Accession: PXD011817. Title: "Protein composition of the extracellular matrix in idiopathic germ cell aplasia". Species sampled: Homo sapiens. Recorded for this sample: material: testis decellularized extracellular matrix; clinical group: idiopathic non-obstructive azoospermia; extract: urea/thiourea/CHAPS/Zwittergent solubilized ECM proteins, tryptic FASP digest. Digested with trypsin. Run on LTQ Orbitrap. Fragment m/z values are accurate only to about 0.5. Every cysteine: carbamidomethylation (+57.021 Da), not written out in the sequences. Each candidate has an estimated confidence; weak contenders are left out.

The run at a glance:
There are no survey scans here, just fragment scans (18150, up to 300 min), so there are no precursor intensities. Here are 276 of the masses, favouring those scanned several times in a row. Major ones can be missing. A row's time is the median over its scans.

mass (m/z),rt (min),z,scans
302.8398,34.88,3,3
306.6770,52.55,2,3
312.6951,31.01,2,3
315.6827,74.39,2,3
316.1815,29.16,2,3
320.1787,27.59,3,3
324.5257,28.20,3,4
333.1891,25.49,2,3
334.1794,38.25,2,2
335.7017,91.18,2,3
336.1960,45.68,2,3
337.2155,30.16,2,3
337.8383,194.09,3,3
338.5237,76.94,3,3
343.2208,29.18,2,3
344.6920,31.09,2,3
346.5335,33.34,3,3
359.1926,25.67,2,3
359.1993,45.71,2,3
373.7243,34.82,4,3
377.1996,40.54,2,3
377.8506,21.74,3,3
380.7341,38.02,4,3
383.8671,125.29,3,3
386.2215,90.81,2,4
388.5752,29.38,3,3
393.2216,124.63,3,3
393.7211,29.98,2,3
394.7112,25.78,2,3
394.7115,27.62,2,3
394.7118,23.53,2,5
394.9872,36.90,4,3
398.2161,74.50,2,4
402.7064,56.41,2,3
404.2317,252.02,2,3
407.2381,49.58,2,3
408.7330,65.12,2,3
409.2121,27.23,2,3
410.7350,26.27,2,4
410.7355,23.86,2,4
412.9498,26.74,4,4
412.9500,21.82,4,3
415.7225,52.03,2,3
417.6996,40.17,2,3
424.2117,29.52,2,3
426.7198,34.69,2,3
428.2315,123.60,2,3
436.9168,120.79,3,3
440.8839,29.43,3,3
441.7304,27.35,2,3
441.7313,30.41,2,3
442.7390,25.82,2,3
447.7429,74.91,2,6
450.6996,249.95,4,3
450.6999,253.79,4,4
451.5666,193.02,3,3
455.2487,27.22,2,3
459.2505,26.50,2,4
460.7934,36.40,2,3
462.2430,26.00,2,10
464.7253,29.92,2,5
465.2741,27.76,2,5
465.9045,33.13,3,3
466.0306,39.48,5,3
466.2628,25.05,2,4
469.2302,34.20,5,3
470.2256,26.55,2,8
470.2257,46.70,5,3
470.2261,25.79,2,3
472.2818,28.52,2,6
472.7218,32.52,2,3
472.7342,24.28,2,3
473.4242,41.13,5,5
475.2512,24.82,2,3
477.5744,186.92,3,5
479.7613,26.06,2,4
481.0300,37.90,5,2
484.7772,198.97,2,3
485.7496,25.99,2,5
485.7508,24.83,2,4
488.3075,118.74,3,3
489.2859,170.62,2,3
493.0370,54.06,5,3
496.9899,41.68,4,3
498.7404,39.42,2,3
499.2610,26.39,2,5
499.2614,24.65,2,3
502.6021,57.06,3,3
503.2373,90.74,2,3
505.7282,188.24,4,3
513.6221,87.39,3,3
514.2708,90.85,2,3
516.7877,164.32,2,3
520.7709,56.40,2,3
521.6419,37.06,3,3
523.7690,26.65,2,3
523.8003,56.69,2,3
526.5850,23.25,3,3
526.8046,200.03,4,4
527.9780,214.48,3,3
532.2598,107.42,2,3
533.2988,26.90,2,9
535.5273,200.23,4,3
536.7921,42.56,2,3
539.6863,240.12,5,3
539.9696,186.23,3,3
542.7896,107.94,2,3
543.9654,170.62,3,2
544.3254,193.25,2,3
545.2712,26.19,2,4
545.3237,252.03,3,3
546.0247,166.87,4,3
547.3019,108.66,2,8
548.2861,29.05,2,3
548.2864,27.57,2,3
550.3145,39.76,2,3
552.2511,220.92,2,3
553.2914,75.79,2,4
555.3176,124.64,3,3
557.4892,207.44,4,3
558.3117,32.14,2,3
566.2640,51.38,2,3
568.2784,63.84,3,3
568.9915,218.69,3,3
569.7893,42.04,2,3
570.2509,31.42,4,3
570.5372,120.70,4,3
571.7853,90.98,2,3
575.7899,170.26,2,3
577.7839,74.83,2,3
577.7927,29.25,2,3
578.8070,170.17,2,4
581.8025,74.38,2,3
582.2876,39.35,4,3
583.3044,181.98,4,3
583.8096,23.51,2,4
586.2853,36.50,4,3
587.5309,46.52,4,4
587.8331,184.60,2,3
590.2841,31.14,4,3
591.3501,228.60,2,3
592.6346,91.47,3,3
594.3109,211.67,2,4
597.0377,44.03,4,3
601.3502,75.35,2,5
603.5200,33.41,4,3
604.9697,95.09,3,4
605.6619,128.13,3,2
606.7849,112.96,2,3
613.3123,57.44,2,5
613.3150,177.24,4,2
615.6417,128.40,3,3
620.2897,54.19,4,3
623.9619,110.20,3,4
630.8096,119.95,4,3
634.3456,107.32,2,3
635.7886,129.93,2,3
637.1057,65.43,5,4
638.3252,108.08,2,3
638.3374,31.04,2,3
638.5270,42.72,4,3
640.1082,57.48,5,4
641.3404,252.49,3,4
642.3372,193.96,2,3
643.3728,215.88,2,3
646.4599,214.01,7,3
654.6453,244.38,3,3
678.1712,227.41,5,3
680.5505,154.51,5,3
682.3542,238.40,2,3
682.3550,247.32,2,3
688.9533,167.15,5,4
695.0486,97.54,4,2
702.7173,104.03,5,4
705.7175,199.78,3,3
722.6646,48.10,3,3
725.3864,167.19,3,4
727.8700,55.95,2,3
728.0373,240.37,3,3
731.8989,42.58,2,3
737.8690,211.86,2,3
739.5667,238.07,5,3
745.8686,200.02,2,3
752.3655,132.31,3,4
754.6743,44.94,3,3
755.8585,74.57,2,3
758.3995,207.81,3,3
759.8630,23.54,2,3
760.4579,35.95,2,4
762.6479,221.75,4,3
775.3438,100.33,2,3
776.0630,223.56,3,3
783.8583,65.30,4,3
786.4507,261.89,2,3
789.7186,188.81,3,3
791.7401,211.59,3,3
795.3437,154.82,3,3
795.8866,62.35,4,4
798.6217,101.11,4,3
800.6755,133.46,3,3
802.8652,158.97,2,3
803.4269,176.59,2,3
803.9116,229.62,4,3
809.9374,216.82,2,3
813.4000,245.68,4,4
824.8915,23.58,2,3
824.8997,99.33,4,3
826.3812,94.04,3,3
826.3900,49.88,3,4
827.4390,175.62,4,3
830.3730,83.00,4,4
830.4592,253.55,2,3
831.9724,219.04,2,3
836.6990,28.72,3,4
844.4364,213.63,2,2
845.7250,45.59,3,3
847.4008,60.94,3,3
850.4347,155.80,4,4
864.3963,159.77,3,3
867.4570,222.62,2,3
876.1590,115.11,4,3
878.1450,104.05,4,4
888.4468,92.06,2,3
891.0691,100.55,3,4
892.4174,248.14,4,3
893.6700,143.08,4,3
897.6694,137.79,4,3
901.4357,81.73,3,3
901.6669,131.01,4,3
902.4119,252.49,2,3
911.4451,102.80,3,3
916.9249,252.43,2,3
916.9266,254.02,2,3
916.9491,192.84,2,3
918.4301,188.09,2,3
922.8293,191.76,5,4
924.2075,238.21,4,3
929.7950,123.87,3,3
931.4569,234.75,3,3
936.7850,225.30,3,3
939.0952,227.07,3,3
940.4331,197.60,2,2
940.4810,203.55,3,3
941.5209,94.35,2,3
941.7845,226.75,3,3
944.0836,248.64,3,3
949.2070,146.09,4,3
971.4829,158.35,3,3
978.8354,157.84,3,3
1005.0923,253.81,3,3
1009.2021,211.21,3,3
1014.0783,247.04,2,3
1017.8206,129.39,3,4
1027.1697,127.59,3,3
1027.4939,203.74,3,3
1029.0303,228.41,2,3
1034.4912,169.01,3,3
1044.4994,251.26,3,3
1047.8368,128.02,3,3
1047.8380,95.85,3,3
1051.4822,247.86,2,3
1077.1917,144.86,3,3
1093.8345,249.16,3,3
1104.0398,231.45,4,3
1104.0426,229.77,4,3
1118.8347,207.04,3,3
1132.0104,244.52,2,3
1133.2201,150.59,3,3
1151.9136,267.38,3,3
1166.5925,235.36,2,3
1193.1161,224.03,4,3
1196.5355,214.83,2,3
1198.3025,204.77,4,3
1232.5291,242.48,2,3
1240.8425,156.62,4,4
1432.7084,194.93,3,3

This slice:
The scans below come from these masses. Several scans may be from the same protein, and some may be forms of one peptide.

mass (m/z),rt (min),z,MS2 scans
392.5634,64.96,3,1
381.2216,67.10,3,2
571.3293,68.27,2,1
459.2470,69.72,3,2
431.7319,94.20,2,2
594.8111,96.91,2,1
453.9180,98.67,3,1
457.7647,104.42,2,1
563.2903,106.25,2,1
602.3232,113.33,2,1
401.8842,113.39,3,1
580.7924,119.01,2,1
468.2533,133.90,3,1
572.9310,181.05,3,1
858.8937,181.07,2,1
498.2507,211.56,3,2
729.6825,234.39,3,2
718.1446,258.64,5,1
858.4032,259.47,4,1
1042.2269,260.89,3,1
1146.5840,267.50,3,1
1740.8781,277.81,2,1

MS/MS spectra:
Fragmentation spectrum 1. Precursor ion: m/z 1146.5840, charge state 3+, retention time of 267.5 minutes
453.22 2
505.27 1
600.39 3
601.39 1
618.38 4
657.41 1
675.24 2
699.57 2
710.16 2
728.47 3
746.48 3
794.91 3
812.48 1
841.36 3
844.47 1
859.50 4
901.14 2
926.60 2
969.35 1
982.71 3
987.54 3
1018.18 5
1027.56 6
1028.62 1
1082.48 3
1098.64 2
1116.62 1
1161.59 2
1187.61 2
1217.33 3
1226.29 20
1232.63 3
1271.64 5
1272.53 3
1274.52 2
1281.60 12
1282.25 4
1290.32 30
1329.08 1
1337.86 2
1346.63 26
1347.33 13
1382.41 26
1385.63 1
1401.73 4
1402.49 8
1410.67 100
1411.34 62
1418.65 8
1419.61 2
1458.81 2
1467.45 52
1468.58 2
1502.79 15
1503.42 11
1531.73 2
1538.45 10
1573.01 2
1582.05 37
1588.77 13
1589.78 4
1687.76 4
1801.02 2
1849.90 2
Peptide matches:
1. FQSAAIGALQEASEAYLVGLFEDTNLCAIHAK 99%
From: Histone H3.3 (H3-3A, P84243)
Explained peaks: 1410.67 = y26²⁺; 1467.45 = y27²⁺; 1582.05 = y30²⁺; 1290.32 = y23²⁺; 1382.41 = y25²⁺; 1346.63 = y24²⁺; 1226.29 = y22²⁺; 1502.79 = y28²⁺; 1588.77 = y14; 1281.60 = y23-NH3²⁺ or y23-H2O²⁺; 1538.45 = y29²⁺; 1418.65 = y12; 1027.56 = y9; 1271.64 = y11; 1018.18 = y18²⁺; 1687.76 = y15; 1589.78 = y14 M+1; 618.38 = b6; 859.50 = b9; 987.54 = b10; 600.39 = b6-H2O; 794.91 = y14²⁺; 1272.53 = y11 M+1; 746.48 = b8; 728.47 = b8-H2O; 1217.33 = y22-H2O²⁺; 1082.48 = y19²⁺; 982.71 = y17²⁺; 901.14 = y16²⁺; 1161.59 = y21²⁺; 1337.86 = y24-H2O²⁺; 1801.02 = y16; 699.57 = y6; 1419.61 = y12 M+1; 1187.61 = b12; 601.39 = b6-H2O M+1; 1028.62 = y9 M+1; 812.48 = y7; 1116.62 = b11; 505.27 = b5

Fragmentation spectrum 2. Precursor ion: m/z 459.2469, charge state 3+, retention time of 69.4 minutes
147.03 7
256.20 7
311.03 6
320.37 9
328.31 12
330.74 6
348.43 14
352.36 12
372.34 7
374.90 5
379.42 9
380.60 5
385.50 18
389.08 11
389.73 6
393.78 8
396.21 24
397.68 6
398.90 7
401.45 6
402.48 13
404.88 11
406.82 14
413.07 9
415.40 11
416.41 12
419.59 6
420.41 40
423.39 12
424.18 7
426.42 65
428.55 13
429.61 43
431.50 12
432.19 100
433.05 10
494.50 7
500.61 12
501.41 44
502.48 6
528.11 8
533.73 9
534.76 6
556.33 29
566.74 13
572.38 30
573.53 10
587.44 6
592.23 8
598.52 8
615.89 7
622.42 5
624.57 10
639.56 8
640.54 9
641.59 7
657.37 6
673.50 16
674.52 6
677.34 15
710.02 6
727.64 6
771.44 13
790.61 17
Peptide matches:
1. RVWNM(+15.99)TATRPK 98%
From: Fetal and adult testis-expressed transcript protein (FATE1, Q969F0)
Explained peaks: 501.41 = y4; 429.61 = b7-H2O²⁺ or b7-NH3²⁺; 572.38 = y5; 556.33 = b4; 673.50 = y6; 566.74 = b9²⁺; 352.36 = b5²⁺; 573.53 = y5 M+1; 147.03 = y1; 256.20 = b2; 502.48 = y4 M+1; 674.52 = y6 M+1

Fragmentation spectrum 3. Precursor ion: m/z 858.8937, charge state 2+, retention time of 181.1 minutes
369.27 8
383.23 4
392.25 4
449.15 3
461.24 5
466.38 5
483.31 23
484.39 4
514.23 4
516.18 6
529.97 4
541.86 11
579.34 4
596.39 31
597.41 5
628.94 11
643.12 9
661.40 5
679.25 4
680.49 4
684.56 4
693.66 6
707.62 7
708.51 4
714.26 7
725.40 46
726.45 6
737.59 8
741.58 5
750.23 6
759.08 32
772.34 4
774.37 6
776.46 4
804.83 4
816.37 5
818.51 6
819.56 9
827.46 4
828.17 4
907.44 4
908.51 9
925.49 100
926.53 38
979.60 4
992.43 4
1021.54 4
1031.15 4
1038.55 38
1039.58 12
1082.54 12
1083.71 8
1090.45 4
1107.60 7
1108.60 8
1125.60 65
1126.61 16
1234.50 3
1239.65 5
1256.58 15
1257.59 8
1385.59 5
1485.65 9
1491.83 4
Peptide matches:
1. AEMEMSLAEELNHGR 99%
From: Fetal and adult testis-expressed transcript protein (FATE1, Q969F0)
Explained peaks: 925.49 = y8; 1125.60 = y10; 725.40 = y6; 926.53 = y8 M+1; 1038.55 = y9; 759.08 = y13²⁺; 596.39 = y5; 483.31 = y4; 1126.61 = y10 M+1; 1256.58 = y11; 1039.58 = y9 M+1; 628.94 = y11²⁺; 908.51 = y8-NH3; 1485.65 = b13; 1257.59 = y11 M+1; 369.27 = y3; 1108.60 = y10-NH3; 1107.60 = y10-H2O; 726.45 = y6 M+1; 774.37 = b7-H2O; 1385.59 = y12; 661.40 = b6-H2O; 461.24 = b4; 597.41 = y5 M+1; 1239.65 = y11-NH3; 679.25 = b6; 992.43 = b9; 907.44 = y8-H2O; 484.39 = y4 M+1; 1021.54 = y9-NH3; 579.34 = y5-NH3; 1234.50 = b11

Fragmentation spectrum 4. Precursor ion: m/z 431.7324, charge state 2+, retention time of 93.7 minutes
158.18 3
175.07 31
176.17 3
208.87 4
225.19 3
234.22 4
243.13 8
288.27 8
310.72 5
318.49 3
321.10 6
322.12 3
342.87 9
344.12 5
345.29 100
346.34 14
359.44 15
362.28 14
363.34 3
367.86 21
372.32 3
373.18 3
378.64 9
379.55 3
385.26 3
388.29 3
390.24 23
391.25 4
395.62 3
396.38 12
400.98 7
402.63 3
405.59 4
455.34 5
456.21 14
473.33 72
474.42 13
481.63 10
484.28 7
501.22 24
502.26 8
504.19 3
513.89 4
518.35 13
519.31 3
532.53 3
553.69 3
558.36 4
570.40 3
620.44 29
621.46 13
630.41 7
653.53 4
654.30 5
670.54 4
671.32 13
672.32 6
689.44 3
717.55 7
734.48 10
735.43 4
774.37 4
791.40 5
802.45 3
Peptide matches:
1. AGNFQGIR 99%
From: Fetal and adult testis-expressed transcript protein (FATE1, Q969F0)
Explained peaks: 345.29 = y3; 473.33 = y4; 175.07 = y1; 620.44 = y5; 501.22 = b5-NH3; 390.24 = b4; 367.86 = y6²⁺; 362.28 = a4; 518.35 = b5; 671.32 = b7-NH3; 621.46 = y5 M+1; 474.42 = y4 M+1; 396.38 = y7²⁺; 734.48 = y6; 243.13 = b3; 288.27 = y2; 502.26 = b5-NH3 M+1; 672.32 = b7-NH3 M+1; 791.40 = y7; 455.34 = y4-H2O; 558.36 = b6-NH3; 391.25 = b4 M+1; 735.43 = y6 M+1; 225.19 = b3-H2O; 372.32 = b4-H2O; 158.18 = y1-NH3; 519.31 = b5 M+1

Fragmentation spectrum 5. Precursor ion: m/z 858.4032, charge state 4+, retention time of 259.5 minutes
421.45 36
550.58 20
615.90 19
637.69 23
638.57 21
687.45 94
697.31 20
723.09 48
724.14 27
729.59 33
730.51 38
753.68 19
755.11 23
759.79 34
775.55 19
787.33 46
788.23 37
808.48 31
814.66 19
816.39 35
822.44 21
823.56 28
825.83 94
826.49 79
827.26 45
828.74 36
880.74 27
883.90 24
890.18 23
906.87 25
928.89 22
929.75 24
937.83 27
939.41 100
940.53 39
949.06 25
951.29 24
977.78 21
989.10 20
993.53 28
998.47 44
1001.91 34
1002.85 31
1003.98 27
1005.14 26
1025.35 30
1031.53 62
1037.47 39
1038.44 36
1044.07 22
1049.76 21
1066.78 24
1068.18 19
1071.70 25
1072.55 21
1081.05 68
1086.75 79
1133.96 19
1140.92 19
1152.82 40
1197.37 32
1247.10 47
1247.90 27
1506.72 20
Peptide matches:
1. FHYDRNPGTDAVAQTSLEEFNVLEM(+15.99)EVM(+15.99)R 99%
From: Fetal and adult testis-expressed transcript protein (FATE1, Q969F0)
Explained peaks: 939.41 = y7; 687.45 = b12²⁺; 826.49 = y6; 723.09 = b13²⁺; 787.33 = b14²⁺; 1152.82 = y9; 940.53 = y7 M+1; 1037.47 = b27³⁺; 421.45 = y3; 1001.91 = b18²⁺; 1197.37 = b21²⁺; 937.83 = b17²⁺; 1066.78 = b19²⁺; 1049.76 = y27³⁺; 697.31 = y5; 550.58 = y4

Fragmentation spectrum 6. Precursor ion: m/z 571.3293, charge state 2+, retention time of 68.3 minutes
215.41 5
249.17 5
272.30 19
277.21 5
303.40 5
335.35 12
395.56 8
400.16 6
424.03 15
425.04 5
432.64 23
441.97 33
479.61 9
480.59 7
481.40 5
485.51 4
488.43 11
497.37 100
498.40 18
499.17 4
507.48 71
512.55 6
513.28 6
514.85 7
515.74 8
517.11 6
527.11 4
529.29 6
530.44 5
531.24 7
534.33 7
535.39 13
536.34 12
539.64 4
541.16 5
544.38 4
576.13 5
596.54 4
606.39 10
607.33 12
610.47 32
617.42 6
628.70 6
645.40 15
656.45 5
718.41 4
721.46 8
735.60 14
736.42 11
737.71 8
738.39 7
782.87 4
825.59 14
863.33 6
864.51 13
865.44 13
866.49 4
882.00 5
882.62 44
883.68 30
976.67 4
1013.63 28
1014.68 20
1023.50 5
Peptide matches:
1. KMGSQLPKPR 99%
From: Fetal and adult testis-expressed transcript protein (FATE1, Q969F0)
Explained peaks: 497.37 = y4; 507.48 = y9²⁺; 882.62 = y8; 441.97 = y8²⁺; 610.47 = y5; 883.68 = y8 M+1; 1013.63 = y9; 1014.68 = y9 M+1; 272.30 = y2; 498.40 = y4 M+1; 645.40 = b6; 825.59 = y7; 864.51 = y8-H2O; 721.46 = y6-NH3; 617.42 = a6

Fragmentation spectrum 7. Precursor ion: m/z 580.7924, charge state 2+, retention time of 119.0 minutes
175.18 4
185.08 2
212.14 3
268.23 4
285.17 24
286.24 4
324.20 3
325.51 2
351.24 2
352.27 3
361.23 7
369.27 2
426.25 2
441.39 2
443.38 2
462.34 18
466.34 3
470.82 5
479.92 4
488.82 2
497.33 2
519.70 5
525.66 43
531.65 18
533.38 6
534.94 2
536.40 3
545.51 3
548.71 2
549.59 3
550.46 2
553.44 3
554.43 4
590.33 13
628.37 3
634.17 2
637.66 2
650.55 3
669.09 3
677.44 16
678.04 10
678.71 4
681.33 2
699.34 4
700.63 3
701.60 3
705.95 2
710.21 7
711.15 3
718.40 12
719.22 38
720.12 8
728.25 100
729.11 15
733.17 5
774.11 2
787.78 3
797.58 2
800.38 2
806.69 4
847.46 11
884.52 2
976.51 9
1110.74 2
Peptide matches:
1. ALEEQGATWR 99%
From: Fetal and adult testis-expressed transcript protein (FATE1, Q969F0)
Explained peaks: 462.34 = y3; 590.33 = y5; 718.40 = y6; 847.46 = y7; 976.51 = y8; 361.23 = y2; 533.38 = y4; 175.18 = y1; 699.34 = b7; 545.51 = y9²⁺; 553.44 = b5-H2O; 628.37 = b6; 488.82 = y8²⁺; 800.38 = b8; 443.38 = b4; 681.33 = b7-H2O

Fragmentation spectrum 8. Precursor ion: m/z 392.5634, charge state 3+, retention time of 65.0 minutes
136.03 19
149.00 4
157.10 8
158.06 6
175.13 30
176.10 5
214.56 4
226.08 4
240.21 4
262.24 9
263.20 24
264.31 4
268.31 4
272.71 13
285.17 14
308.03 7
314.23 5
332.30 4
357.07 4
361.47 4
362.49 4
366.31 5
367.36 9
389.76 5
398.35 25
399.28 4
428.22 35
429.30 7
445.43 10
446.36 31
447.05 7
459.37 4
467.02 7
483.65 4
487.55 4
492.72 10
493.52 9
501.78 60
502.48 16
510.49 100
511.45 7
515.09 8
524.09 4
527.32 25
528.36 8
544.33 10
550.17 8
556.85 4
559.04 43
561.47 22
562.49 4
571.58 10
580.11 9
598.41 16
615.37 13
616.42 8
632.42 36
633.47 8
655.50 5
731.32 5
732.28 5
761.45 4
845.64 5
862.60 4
Peptide matches:
1. RQLYAVNRR 99%
From: Fetal and adult testis-expressed transcript protein (FATE1, Q969F0)
Explained peaks: 510.49 = y8²⁺; 501.78 = b8²⁺; 632.42 = b5; 428.22 = y3-NH3; 446.36 = y7²⁺; 175.13 = y1; 398.35 = b3; 527.32 = y4-NH3; 561.47 = b4; 136.03 = imm. Y; 598.41 = y5-NH3; 285.17 = b2; 615.37 = y5; 544.33 = y4; 445.43 = y3; 528.36 = y4-NH3 M+1; 157.10 = y1-H2O; 633.47 = b5 M+1; 429.30 = y3-NH3 M+1; 366.31 = b6²⁺; 314.23 = y2-NH3; 389.76 = y6²⁺; 845.64 = b7; 562.49 = b4 M+1; 761.45 = y6-NH3; 399.28 = b3 M+1

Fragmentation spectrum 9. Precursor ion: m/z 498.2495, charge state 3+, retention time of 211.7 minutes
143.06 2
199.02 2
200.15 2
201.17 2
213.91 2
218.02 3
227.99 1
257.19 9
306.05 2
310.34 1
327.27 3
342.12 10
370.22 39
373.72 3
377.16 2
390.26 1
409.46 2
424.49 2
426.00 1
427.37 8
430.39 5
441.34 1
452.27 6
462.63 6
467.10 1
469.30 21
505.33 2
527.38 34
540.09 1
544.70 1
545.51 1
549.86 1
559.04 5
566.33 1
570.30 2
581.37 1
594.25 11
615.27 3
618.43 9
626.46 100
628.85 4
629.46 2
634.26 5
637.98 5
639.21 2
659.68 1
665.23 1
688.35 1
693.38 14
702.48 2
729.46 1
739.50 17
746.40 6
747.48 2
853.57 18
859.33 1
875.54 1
Peptide matches:
1. FQSAAIGALQEASEA 90%
From: Histone H3.3 (H3-3A, P84243) (or a close relative)
Explained peaks: 693.38 = b14-H2O²⁺; 594.25 = b12²⁺; 618.43 = b6; 746.40 = b8; 634.26 = y6; 559.04 = b11²⁺; 430.39 = b9²⁺; 637.98 = b13²⁺; 628.85 = b13-H2O²⁺; 373.72 = b8²⁺

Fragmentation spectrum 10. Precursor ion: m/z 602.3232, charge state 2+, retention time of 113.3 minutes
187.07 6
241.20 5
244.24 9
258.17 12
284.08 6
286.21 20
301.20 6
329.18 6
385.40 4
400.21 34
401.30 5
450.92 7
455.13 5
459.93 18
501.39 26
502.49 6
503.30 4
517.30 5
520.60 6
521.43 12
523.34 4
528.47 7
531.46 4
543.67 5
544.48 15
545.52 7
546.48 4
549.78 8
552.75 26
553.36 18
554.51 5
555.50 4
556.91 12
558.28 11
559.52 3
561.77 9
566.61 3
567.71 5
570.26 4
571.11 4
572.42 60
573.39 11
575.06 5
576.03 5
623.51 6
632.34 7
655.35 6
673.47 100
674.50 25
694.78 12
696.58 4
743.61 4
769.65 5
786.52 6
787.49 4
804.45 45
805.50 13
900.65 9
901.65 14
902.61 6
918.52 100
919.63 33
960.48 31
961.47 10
Against scan 2, this peptide measures about 172.09 Da lighter. Recurring here: that scan's y4, y5 and y6.
Peptide matches:
1. VWNMTATRPK 99%
From: Fetal and adult testis-expressed transcript protein (FATE1, Q969F0)
Explained peaks: 918.52 = y8; 673.47 = y6; 572.42 = y5; 804.45 = y7; 400.21 = b3; 919.63 = y8 M+1; 960.48 = b8; 552.75 = y9²⁺; 501.39 = y4; 674.50 = y6 M+1; 286.21 = b2; 459.93 = y8²⁺; 805.50 = y7 M+1; 258.17 = a2; 573.39 = y5 M+1; 961.47 = b8 M+1; 244.24 = y2; 632.34 = b5; 655.35 = y6-H2O; 502.49 = y4 M+1; 401.30 = b3 M+1

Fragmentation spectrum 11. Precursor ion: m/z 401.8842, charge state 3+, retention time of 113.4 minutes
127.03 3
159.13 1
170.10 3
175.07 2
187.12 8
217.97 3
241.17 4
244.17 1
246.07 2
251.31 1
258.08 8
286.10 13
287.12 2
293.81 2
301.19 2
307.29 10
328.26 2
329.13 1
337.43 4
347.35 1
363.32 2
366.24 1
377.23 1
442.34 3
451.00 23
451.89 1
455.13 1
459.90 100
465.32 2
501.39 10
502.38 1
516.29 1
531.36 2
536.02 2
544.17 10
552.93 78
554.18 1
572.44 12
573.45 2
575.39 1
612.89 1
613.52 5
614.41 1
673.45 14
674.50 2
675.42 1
Same neutral mass as scan 10, at another charge and at about the same time. Recurring here: scan 10's b2, y4, y5, y6, y8²⁺ and y9²⁺.
Peptide matches:
1. VWNMTATRPK 99%
From: Fetal and adult testis-expressed transcript protein (FATE1, Q969F0)
Explained peaks: 459.90 = y8²⁺; 552.93 = y9²⁺; 451.00 = y8-H2O²⁺; 673.45 = y6; 286.10 = b2; 572.44 = y5; 307.29 = y8³⁺; 501.39 = y4; 544.17 = y9-H2O²⁺ or y9-NH3²⁺; 337.43 = y6²⁺; 328.26 = y6-H2O²⁺; 531.36 = b4; 674.50 = y6 M+1; 573.45 = y5 M+1; 502.38 = y4 M+1

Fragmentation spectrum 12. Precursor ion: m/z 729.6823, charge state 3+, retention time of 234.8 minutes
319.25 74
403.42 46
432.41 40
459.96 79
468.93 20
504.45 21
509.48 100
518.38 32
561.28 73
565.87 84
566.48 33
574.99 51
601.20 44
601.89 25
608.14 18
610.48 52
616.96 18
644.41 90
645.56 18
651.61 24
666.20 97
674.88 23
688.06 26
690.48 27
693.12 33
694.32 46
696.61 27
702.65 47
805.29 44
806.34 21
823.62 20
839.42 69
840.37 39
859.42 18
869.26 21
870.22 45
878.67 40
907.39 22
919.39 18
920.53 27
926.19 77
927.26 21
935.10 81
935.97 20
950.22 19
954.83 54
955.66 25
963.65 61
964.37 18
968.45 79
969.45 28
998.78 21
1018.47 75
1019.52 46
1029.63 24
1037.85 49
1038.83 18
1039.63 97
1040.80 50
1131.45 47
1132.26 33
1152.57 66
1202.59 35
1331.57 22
Peptide matches:
1. QGENQEHLVIAEMM(+15.99)ELGSR 70%
2. QGENQEHLVIAEM(+15.99)MELGSR 25%
The site of the modification is ambiguous.
From: Fetal and adult testis-expressed transcript protein (FATE1, Q969F0)
Explained peaks under the best match: 1039.63 = y9; 935.10 = b16²⁺; 968.45 = y8; 319.25 = y3; 561.28 = y5; 839.42 = y7; 1152.57 = y10; 963.65 = b17²⁺; 610.48 = b11²⁺; 574.99 = b10²⁺; 1040.80 = y9 M+1; 878.67 = b15²⁺; 432.41 = y4; 840.37 = y7 M+1; 518.38 = b9²⁺; 969.45 = y8 M+1; 674.88 = b12²⁺; 468.93 = b8²⁺; 919.39 = b8-NH3

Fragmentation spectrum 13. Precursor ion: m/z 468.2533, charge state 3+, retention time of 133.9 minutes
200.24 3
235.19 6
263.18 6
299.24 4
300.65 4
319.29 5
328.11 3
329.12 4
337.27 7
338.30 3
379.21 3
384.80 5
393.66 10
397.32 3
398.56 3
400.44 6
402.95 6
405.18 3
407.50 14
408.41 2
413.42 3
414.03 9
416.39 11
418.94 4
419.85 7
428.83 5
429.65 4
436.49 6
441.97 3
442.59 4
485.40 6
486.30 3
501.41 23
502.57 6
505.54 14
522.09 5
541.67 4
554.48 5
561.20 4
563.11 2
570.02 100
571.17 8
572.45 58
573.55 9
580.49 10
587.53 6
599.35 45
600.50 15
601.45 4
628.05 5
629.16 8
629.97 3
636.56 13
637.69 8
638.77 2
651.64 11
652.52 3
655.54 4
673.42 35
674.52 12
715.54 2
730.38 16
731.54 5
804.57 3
Relative to scan 2, the neutral mass is about 27.02 Da heavier. Recurring here: scan 2's y4, y5 and y6. Shifted by that mass, divided by the ion's charge: that scan's b9²⁺ to 580.49.
Peptide matches:
1. (+43.01)-RVWNMTATRPK 80%
2. none of these 20%
From: Fetal and adult testis-expressed transcript protein (FATE1, Q969F0), if the peptide is right
Explained peaks: 572.45 = y5; 599.35 = b4; 673.42 = y6; 501.41 = y4; 730.38 = b5; 600.50 = b4 M+1; 407.50 = b6-H2O²⁺; 674.52 = y6 M+1; 416.39 = b6²⁺; 580.49 = b9²⁺; 573.55 = y5 M+1; 629.16 = b10²⁺; 337.27 = y6²⁺; 485.40 = b3; 502.57 = y4 M+1; 731.54 = b5 M+1; 299.24 = b2; 200.24 = b1; 486.30 = b3 M+1; 804.57 = y7

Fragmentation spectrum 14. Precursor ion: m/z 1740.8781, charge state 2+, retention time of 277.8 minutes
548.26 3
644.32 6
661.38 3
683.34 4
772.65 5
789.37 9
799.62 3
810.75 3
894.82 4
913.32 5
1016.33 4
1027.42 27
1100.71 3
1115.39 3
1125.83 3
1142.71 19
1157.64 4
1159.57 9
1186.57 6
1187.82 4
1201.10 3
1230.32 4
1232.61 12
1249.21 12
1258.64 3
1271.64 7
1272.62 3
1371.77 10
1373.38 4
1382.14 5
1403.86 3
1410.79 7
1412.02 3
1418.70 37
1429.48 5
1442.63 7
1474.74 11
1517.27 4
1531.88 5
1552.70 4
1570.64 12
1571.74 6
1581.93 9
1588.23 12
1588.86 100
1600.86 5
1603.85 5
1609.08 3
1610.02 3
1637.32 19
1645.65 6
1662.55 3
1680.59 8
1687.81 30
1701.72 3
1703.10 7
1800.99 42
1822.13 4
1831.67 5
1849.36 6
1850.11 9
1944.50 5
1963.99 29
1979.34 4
Relative to scan 1, this peptide measures about 43.01 Da heavier. The peaks in common include that scan's y11, y12, y14, y15, y16, y25²⁺, y26²⁺ and y30²⁺. Shifted by that mass: scan 1's b5 to 548.26, b6 to 661.38, b8 to 789.37, b11 to 1159.57.
Peptide matches:
1. (+43.01)-FQSAAIGALQEASEAYLVGLFEDTNLCAIHAK 80%
2. none of these 20%
From: Histone H3.3 (H3-3A, P84243), if the peptide is right
Explained peaks: 1588.86 = y14; 1800.99 = y16; 1418.70 = y12; 1687.81 = y15; 1963.99 = y17; 1027.42 = y9; 1142.71 = y10 or b11-NH3; 1570.64 = y14-H2O; 1159.57 = b11; 789.37 = b8; 1581.93 = y30²⁺; 1271.64 = y11; 1410.79 = y26²⁺; 644.32 = b6-NH3; 1382.14 = y25²⁺; 1531.88 = y13; 661.38 = b6; 548.26 = b5; 1272.62 = y11 M+1

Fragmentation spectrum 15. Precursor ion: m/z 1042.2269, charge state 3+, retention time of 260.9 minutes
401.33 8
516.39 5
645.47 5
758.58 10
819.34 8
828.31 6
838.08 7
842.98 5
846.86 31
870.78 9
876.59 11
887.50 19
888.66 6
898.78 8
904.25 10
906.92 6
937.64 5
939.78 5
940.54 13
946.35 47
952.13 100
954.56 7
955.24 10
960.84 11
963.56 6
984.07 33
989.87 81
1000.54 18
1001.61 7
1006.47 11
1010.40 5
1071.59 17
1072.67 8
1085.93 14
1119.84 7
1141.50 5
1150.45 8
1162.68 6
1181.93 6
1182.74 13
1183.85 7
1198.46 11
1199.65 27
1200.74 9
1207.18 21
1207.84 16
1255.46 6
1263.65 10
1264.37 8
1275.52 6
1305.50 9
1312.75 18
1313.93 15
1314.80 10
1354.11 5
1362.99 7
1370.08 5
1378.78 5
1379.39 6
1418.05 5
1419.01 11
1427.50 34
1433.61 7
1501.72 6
Peptide matches:
1. (+43.01)-DLPETLNELHLDHNKIQAIELEDLLR 75%
2. none of these 25%
From: Biglycan (BGN, P21810), if the peptide is right
Explained peaks: 952.13 = y24³⁺; 989.87 = y25³⁺; 1427.50 = y24²⁺; 846.86 = y14²⁺; 1199.65 = y10; 1207.18 = y20²⁺; 887.50 = y7; 1312.75 = y11; 1000.54 = y8; 1071.59 = y9; 1313.93 = y11 M+1; 1085.93 = y18²⁺; 1419.01 = b24²⁺ or y24-NH3²⁺; 960.84 = y16²⁺; 876.59 = y22³⁺; 1263.65 = y21²⁺; 758.58 = y6; 904.25 = y15²⁺; 1200.74 = y10 M+1; 870.78 = b22³⁺ or y22-H2O³⁺; 1305.50 = b22²⁺ or y22-H2O²⁺; 1072.67 = y9 M+1; 401.33 = y3; 954.56 = b16-H2O²⁺; 1433.61 = b12; 1119.84 = b19²⁺; 1001.61 = y8 M+1; 888.66 = y7 M+1; 906.92 = b15²⁺; 963.56 = b16²⁺; 1378.78 = y23²⁺; 516.39 = y4; 645.47 = y5

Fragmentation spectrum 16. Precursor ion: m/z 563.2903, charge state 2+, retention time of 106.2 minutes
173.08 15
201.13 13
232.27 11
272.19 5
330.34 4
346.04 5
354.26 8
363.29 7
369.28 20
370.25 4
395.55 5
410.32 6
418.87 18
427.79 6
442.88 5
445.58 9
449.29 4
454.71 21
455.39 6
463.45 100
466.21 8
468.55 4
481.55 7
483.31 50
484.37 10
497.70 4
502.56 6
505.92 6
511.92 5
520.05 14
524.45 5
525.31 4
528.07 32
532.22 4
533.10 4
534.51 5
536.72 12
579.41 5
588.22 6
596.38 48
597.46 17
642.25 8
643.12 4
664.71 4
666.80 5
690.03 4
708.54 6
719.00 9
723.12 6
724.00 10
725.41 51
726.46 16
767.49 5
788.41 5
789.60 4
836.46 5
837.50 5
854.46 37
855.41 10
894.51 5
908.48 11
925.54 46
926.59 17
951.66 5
Relative to scan 3, this peptide measures about 591.21 Da lighter. Shared peaks include that scan's y3, y4, y5, y6 and y8. Shifted by that mass, divided by the ion's charge: that scan's b13 to 894.51 (b8 here), y13²⁺ to 463.45 (y8²⁺ here).
Peptide matches:
1. SLAEELNHGR 99%
From: Fetal and adult testis-expressed transcript protein (FATE1, Q969F0)
Explained peaks: 463.45 = y8²⁺; 725.41 = y6; 483.31 = y4; 596.38 = y5; 925.54 = y8; 854.46 = y7; 369.28 = y3; 418.87 = y7-H2O²⁺; 597.46 = y5 M+1; 926.59 = y8 M+1; 726.46 = y6 M+1; 173.08 = a2; 520.05 = y9²⁺; 201.13 = b2; 232.27 = y2; 908.48 = y8-NH3; 855.41 = y7 M+1; 484.37 = y4 M+1; 466.21 = y4-NH3; 363.29 = y6²⁺; 427.79 = y7²⁺; 579.41 = y5-NH3; 836.46 = y7-H2O; 894.51 = b8; 272.19 = b3; 370.25 = y3 M+1

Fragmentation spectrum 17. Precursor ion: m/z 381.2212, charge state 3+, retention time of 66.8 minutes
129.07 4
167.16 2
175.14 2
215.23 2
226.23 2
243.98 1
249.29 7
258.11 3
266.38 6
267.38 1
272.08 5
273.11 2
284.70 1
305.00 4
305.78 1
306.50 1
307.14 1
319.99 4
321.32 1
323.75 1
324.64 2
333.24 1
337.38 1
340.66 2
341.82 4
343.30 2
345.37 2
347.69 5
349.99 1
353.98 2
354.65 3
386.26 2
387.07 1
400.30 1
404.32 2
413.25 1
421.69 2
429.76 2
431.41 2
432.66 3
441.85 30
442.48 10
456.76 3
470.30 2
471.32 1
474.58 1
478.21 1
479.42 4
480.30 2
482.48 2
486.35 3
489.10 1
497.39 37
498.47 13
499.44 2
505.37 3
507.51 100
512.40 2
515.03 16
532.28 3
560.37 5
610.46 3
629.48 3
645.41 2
The same neutral mass as scan 6, in a different charge state. Recurring here: that scan's y2, y4, y5, y8²⁺ and y9²⁺.
Peptide matches:
1. KMGSQLPKPR 90%
From: Fetal and adult testis-expressed transcript protein (FATE1, Q969F0)
Explained peaks: 507.51 = y9²⁺; 497.39 = y4; 441.85 = y8²⁺; 498.47 = y4 M+1; 272.08 = y2; 610.46 = y5; 532.28 = b5

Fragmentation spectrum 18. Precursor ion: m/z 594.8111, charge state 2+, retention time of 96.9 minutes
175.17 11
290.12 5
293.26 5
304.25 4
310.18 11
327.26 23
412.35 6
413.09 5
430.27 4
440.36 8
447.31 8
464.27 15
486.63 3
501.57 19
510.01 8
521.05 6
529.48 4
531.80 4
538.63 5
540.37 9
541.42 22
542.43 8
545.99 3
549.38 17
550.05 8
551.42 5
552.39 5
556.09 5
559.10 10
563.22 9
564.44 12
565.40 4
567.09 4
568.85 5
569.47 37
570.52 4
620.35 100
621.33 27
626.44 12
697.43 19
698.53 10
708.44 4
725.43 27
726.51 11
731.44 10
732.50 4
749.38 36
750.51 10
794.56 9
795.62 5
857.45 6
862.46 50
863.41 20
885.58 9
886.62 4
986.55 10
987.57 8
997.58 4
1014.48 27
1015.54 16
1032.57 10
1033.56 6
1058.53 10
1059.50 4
Peptide matches:
1. LGRLEGVCER 90%
From: EMILIN-1 (EMILIN1, Q9Y6C2)
Explained peaks: 620.35 = y5; 862.46 = y7; 569.47 = b5; 749.38 = y6; 1014.48 = b9; 725.43 = b7; 621.33 = y5 M+1; 327.26 = b3; 541.42 = a5; 863.41 = y7 M+1; 1015.54 = b9 M+1; 464.27 = y3; 626.44 = b6; 310.18 = b3-NH3; 175.17 = y1; 726.51 = b7 M+1; 1058.53 = y9-NH3; 986.55 = a9; 750.51 = y6 M+1; 885.58 = b8; 563.22 = y4; 447.31 = y3-NH3; 440.36 = b4; 510.01 = y8²⁺; 412.35 = a4; 552.39 = b5-NH3; 551.42 = b5-H2O; 1059.50 = y9-NH3 M+1; 570.52 = b5 M+1; 886.62 = b8 M+1; 708.44 = b7-NH3; 997.58 = b9-NH3; 304.25 = y2

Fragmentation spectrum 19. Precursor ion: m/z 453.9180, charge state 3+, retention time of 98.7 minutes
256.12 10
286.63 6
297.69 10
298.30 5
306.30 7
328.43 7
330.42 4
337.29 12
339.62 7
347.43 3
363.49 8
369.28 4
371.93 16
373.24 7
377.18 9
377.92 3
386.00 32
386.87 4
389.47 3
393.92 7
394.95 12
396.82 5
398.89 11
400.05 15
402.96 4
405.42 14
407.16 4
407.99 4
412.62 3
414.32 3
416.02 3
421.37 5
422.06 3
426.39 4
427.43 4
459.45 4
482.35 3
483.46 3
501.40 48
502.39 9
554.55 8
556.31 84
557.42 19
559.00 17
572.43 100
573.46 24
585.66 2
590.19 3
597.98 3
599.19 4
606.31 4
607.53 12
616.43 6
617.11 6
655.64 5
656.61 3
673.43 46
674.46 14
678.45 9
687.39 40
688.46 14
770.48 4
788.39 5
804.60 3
Relative to scan 2, the neutral mass is about 15.99 Da lighter. Recurring here: scan 2's b2, b4, y4, y5 and y6. Shifted by that mass, divided by the ion's charge: that scan's b9²⁺ to 559.00.
Peptide matches:
1. RVWNMTATRPK 99%
From: Fetal and adult testis-expressed transcript protein (FATE1, Q969F0)
Explained peaks: 572.43 = y5; 556.31 = b4; 501.40 = y4; 673.43 = y6; 687.39 = b5; 386.00 = b6-H2O²⁺; 573.46 = y5 M+1; 557.42 = b4 M+1; 559.00 = b9²⁺; 405.42 = b10³⁺; 688.46 = b5 M+1; 674.46 = y6 M+1; 607.53 = b10²⁺; 394.95 = b6²⁺; 337.29 = y6²⁺; 256.12 = b2; 502.39 = y4 M+1; 788.39 = b6; 414.32 = a3

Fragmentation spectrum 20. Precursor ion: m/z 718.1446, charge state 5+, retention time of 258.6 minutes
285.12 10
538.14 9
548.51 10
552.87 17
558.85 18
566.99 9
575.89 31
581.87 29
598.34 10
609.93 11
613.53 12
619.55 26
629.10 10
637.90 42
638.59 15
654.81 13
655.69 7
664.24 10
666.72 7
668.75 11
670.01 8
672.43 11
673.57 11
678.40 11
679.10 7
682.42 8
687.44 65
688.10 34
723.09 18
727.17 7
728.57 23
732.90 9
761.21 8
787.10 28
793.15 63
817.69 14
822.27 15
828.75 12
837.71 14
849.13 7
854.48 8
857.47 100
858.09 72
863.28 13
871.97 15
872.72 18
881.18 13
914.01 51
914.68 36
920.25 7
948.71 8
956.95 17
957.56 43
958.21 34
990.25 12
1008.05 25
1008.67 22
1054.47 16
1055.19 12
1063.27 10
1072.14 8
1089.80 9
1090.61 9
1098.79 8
Relative to scan 5, this peptide measures about 156.10 Da heavier. The peaks in common include that scan's b12²⁺, b13²⁺ and b14²⁺.
Peptide matches:
1. FHYDRNPGTDAVAQTSLEEFNVLEM(+15.99)EVM(+15.99)RR 90%
From: Fetal and adult testis-expressed transcript protein (FATE1, Q969F0)
Explained peaks: 857.47 = y13²⁺; 687.44 = b12²⁺; 793.15 = y12²⁺; 914.01 = y14²⁺; 957.56 = y15²⁺; 637.90 = b11²⁺; 787.10 = b14²⁺; 1008.05 = y16²⁺; 728.57 = y11²⁺; 723.09 = b13²⁺; 558.85 = b15³⁺; 871.97 = b16-H2O²⁺; 837.71 = b15²⁺; 654.81 = y10²⁺; 881.18 = b16²⁺; 285.12 = b2; 548.51 = y8²⁺; 1072.14 = y17²⁺; 1098.79 = y18-H2O²⁺

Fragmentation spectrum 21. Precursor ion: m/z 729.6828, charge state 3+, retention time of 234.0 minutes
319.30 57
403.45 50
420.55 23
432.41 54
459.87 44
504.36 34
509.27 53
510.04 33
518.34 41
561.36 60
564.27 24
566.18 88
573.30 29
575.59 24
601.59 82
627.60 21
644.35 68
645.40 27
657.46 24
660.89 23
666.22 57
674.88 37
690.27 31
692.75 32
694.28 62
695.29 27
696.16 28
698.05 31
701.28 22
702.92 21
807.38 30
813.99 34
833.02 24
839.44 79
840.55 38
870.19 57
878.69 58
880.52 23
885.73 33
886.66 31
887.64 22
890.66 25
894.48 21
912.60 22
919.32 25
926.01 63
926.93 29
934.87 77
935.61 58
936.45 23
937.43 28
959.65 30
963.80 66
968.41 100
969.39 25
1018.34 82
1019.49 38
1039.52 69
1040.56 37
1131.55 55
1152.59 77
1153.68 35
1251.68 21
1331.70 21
Peptide matches:
1. QGENQEHLVIAEMM(+15.99)ELGSR 55%
2. QGENQEHLVIAEM(+15.99)MELGSR 40%
The site of the modification is ambiguous.
From: Fetal and adult testis-expressed transcript protein (FATE1, Q969F0)
Explained peaks under the best match: 968.41 = y8; 839.44 = y7; 934.87 = b16²⁺; 1152.59 = y10; 1039.52 = y9; 963.80 = b17²⁺; 561.36 = y5; 878.69 = b15²⁺; 319.30 = y3; 432.41 = y4; 518.34 = b9²⁺; 840.55 = y7 M+1; 674.88 = b12²⁺; 1040.56 = y9 M+1; 1153.68 = y10 M+1; 813.99 = b14²⁺; 937.43 = y16²⁺; 969.39 = y8 M+1; 1331.70 = b12-NH3; 1251.68 = y11

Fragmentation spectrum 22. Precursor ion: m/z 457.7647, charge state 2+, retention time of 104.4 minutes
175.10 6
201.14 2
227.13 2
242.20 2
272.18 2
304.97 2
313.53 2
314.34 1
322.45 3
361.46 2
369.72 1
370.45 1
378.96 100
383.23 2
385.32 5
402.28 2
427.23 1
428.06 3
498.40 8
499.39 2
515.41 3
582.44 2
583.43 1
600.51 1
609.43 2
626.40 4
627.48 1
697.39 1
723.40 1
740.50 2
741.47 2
Peptide matches:
1. (+43.01)-DIQLARR 85%
2. none of these 15%
From: Histone H3.3 (H3-3A, P84243) (or a close relative)
Explained peaks: 378.96 = y6²⁺; 498.40 = y4-NH3; 175.10 = y1; 385.32 = y3-NH3; 626.40 = y5-NH3; 322.45 = y5²⁺; 515.41 = y4; 499.39 = y4-NH3 M+1; 627.48 = y5-NH3 M+1

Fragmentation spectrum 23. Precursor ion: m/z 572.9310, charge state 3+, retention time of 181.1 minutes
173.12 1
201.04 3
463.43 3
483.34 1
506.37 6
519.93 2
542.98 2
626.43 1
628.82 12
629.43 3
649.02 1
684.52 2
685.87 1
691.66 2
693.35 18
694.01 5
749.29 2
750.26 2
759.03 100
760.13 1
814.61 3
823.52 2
Peptide matches:
1. AEMEMSLAEELNHGR 99%
From: Fetal and adult testis-expressed transcript protein (FATE1, Q969F0)
Explained peaks: 759.03 = y13²⁺; 693.35 = y12²⁺; 628.82 = y11²⁺; 506.37 = y13³⁺; 201.04 = b2; 814.61 = y14-H2O²⁺; 463.43 = y8²⁺; 823.52 = y14²⁺

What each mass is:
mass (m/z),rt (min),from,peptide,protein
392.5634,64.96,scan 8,RQLYAVNRR,FATE1
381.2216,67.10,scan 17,KMGSQLPKPR,FATE1
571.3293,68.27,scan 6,KMGSQLPKPR,FATE1
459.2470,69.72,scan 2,RVWNM(+15.99)TATRPK,FATE1
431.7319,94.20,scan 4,AGNFQGIR,FATE1
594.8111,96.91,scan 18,LGRLEGVCER,EMILIN1
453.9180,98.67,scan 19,RVWNMTATRPK,FATE1
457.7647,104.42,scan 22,(+43.01)-DIQLARR,H3-3A (or a close relative)
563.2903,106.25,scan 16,SLAEELNHGR,FATE1
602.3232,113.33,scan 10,VWNMTATRPK,FATE1
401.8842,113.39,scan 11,VWNMTATRPK,FATE1
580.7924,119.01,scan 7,ALEEQGATWR,FATE1
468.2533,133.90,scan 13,(+43.01)-RVWNMTATRPK (uncertain),"FATE1, if the peptide is right"
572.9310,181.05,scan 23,AEMEMSLAEELNHGR,FATE1
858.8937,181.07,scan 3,AEMEMSLAEELNHGR,FATE1
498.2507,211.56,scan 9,FQSAAIGALQEASEA,H3-3A (or a close relative)
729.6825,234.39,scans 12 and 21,QGENQEHLVIAEMM(+15.99)ELGSR (site uncertain),FATE1
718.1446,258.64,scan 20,FHYDRNPGTDAVAQTSLEEFNVLEM(+15.99)EVM(+15.99)RR,FATE1
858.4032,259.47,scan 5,FHYDRNPGTDAVAQTSLEEFNVLEM(+15.99)EVM(+15.99)R,FATE1
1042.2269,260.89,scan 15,(+43.01)-DLPETLNELHLDHNKIQAIELEDLLR (uncertain),"BGN, if the peptide is right"
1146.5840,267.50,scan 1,FQSAAIGALQEASEAYLVGLFEDTNLCAIHAK,H3-3A
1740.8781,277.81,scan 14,(+43.01)-FQSAAIGALQEASEAYLVGLFEDTNLCAIHAK (uncertain),"H3-3A, if the peptide is right"

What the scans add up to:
- Scans 1, 9 and 22: 3 peptides of Histone H3.3 (H3-3A, P84243). These scans cover residues 85-116 and 124-130 of its 136 residues. 2 of the peptides could also come from a close relative. Scan 14 may belong here too.
- Scans 2, 3, 4, 5, 6, 7, 8, 10, 11, 12, 16, 17, 19, 20, 21 and 23: 11 peptides of Fetal and adult testis-expressed transcript protein (FATE1, Q969F0). These scans cover residues 10-43, 66-86, 102-147 and 150-159 of its 183 residues. Scan 13 may belong here too.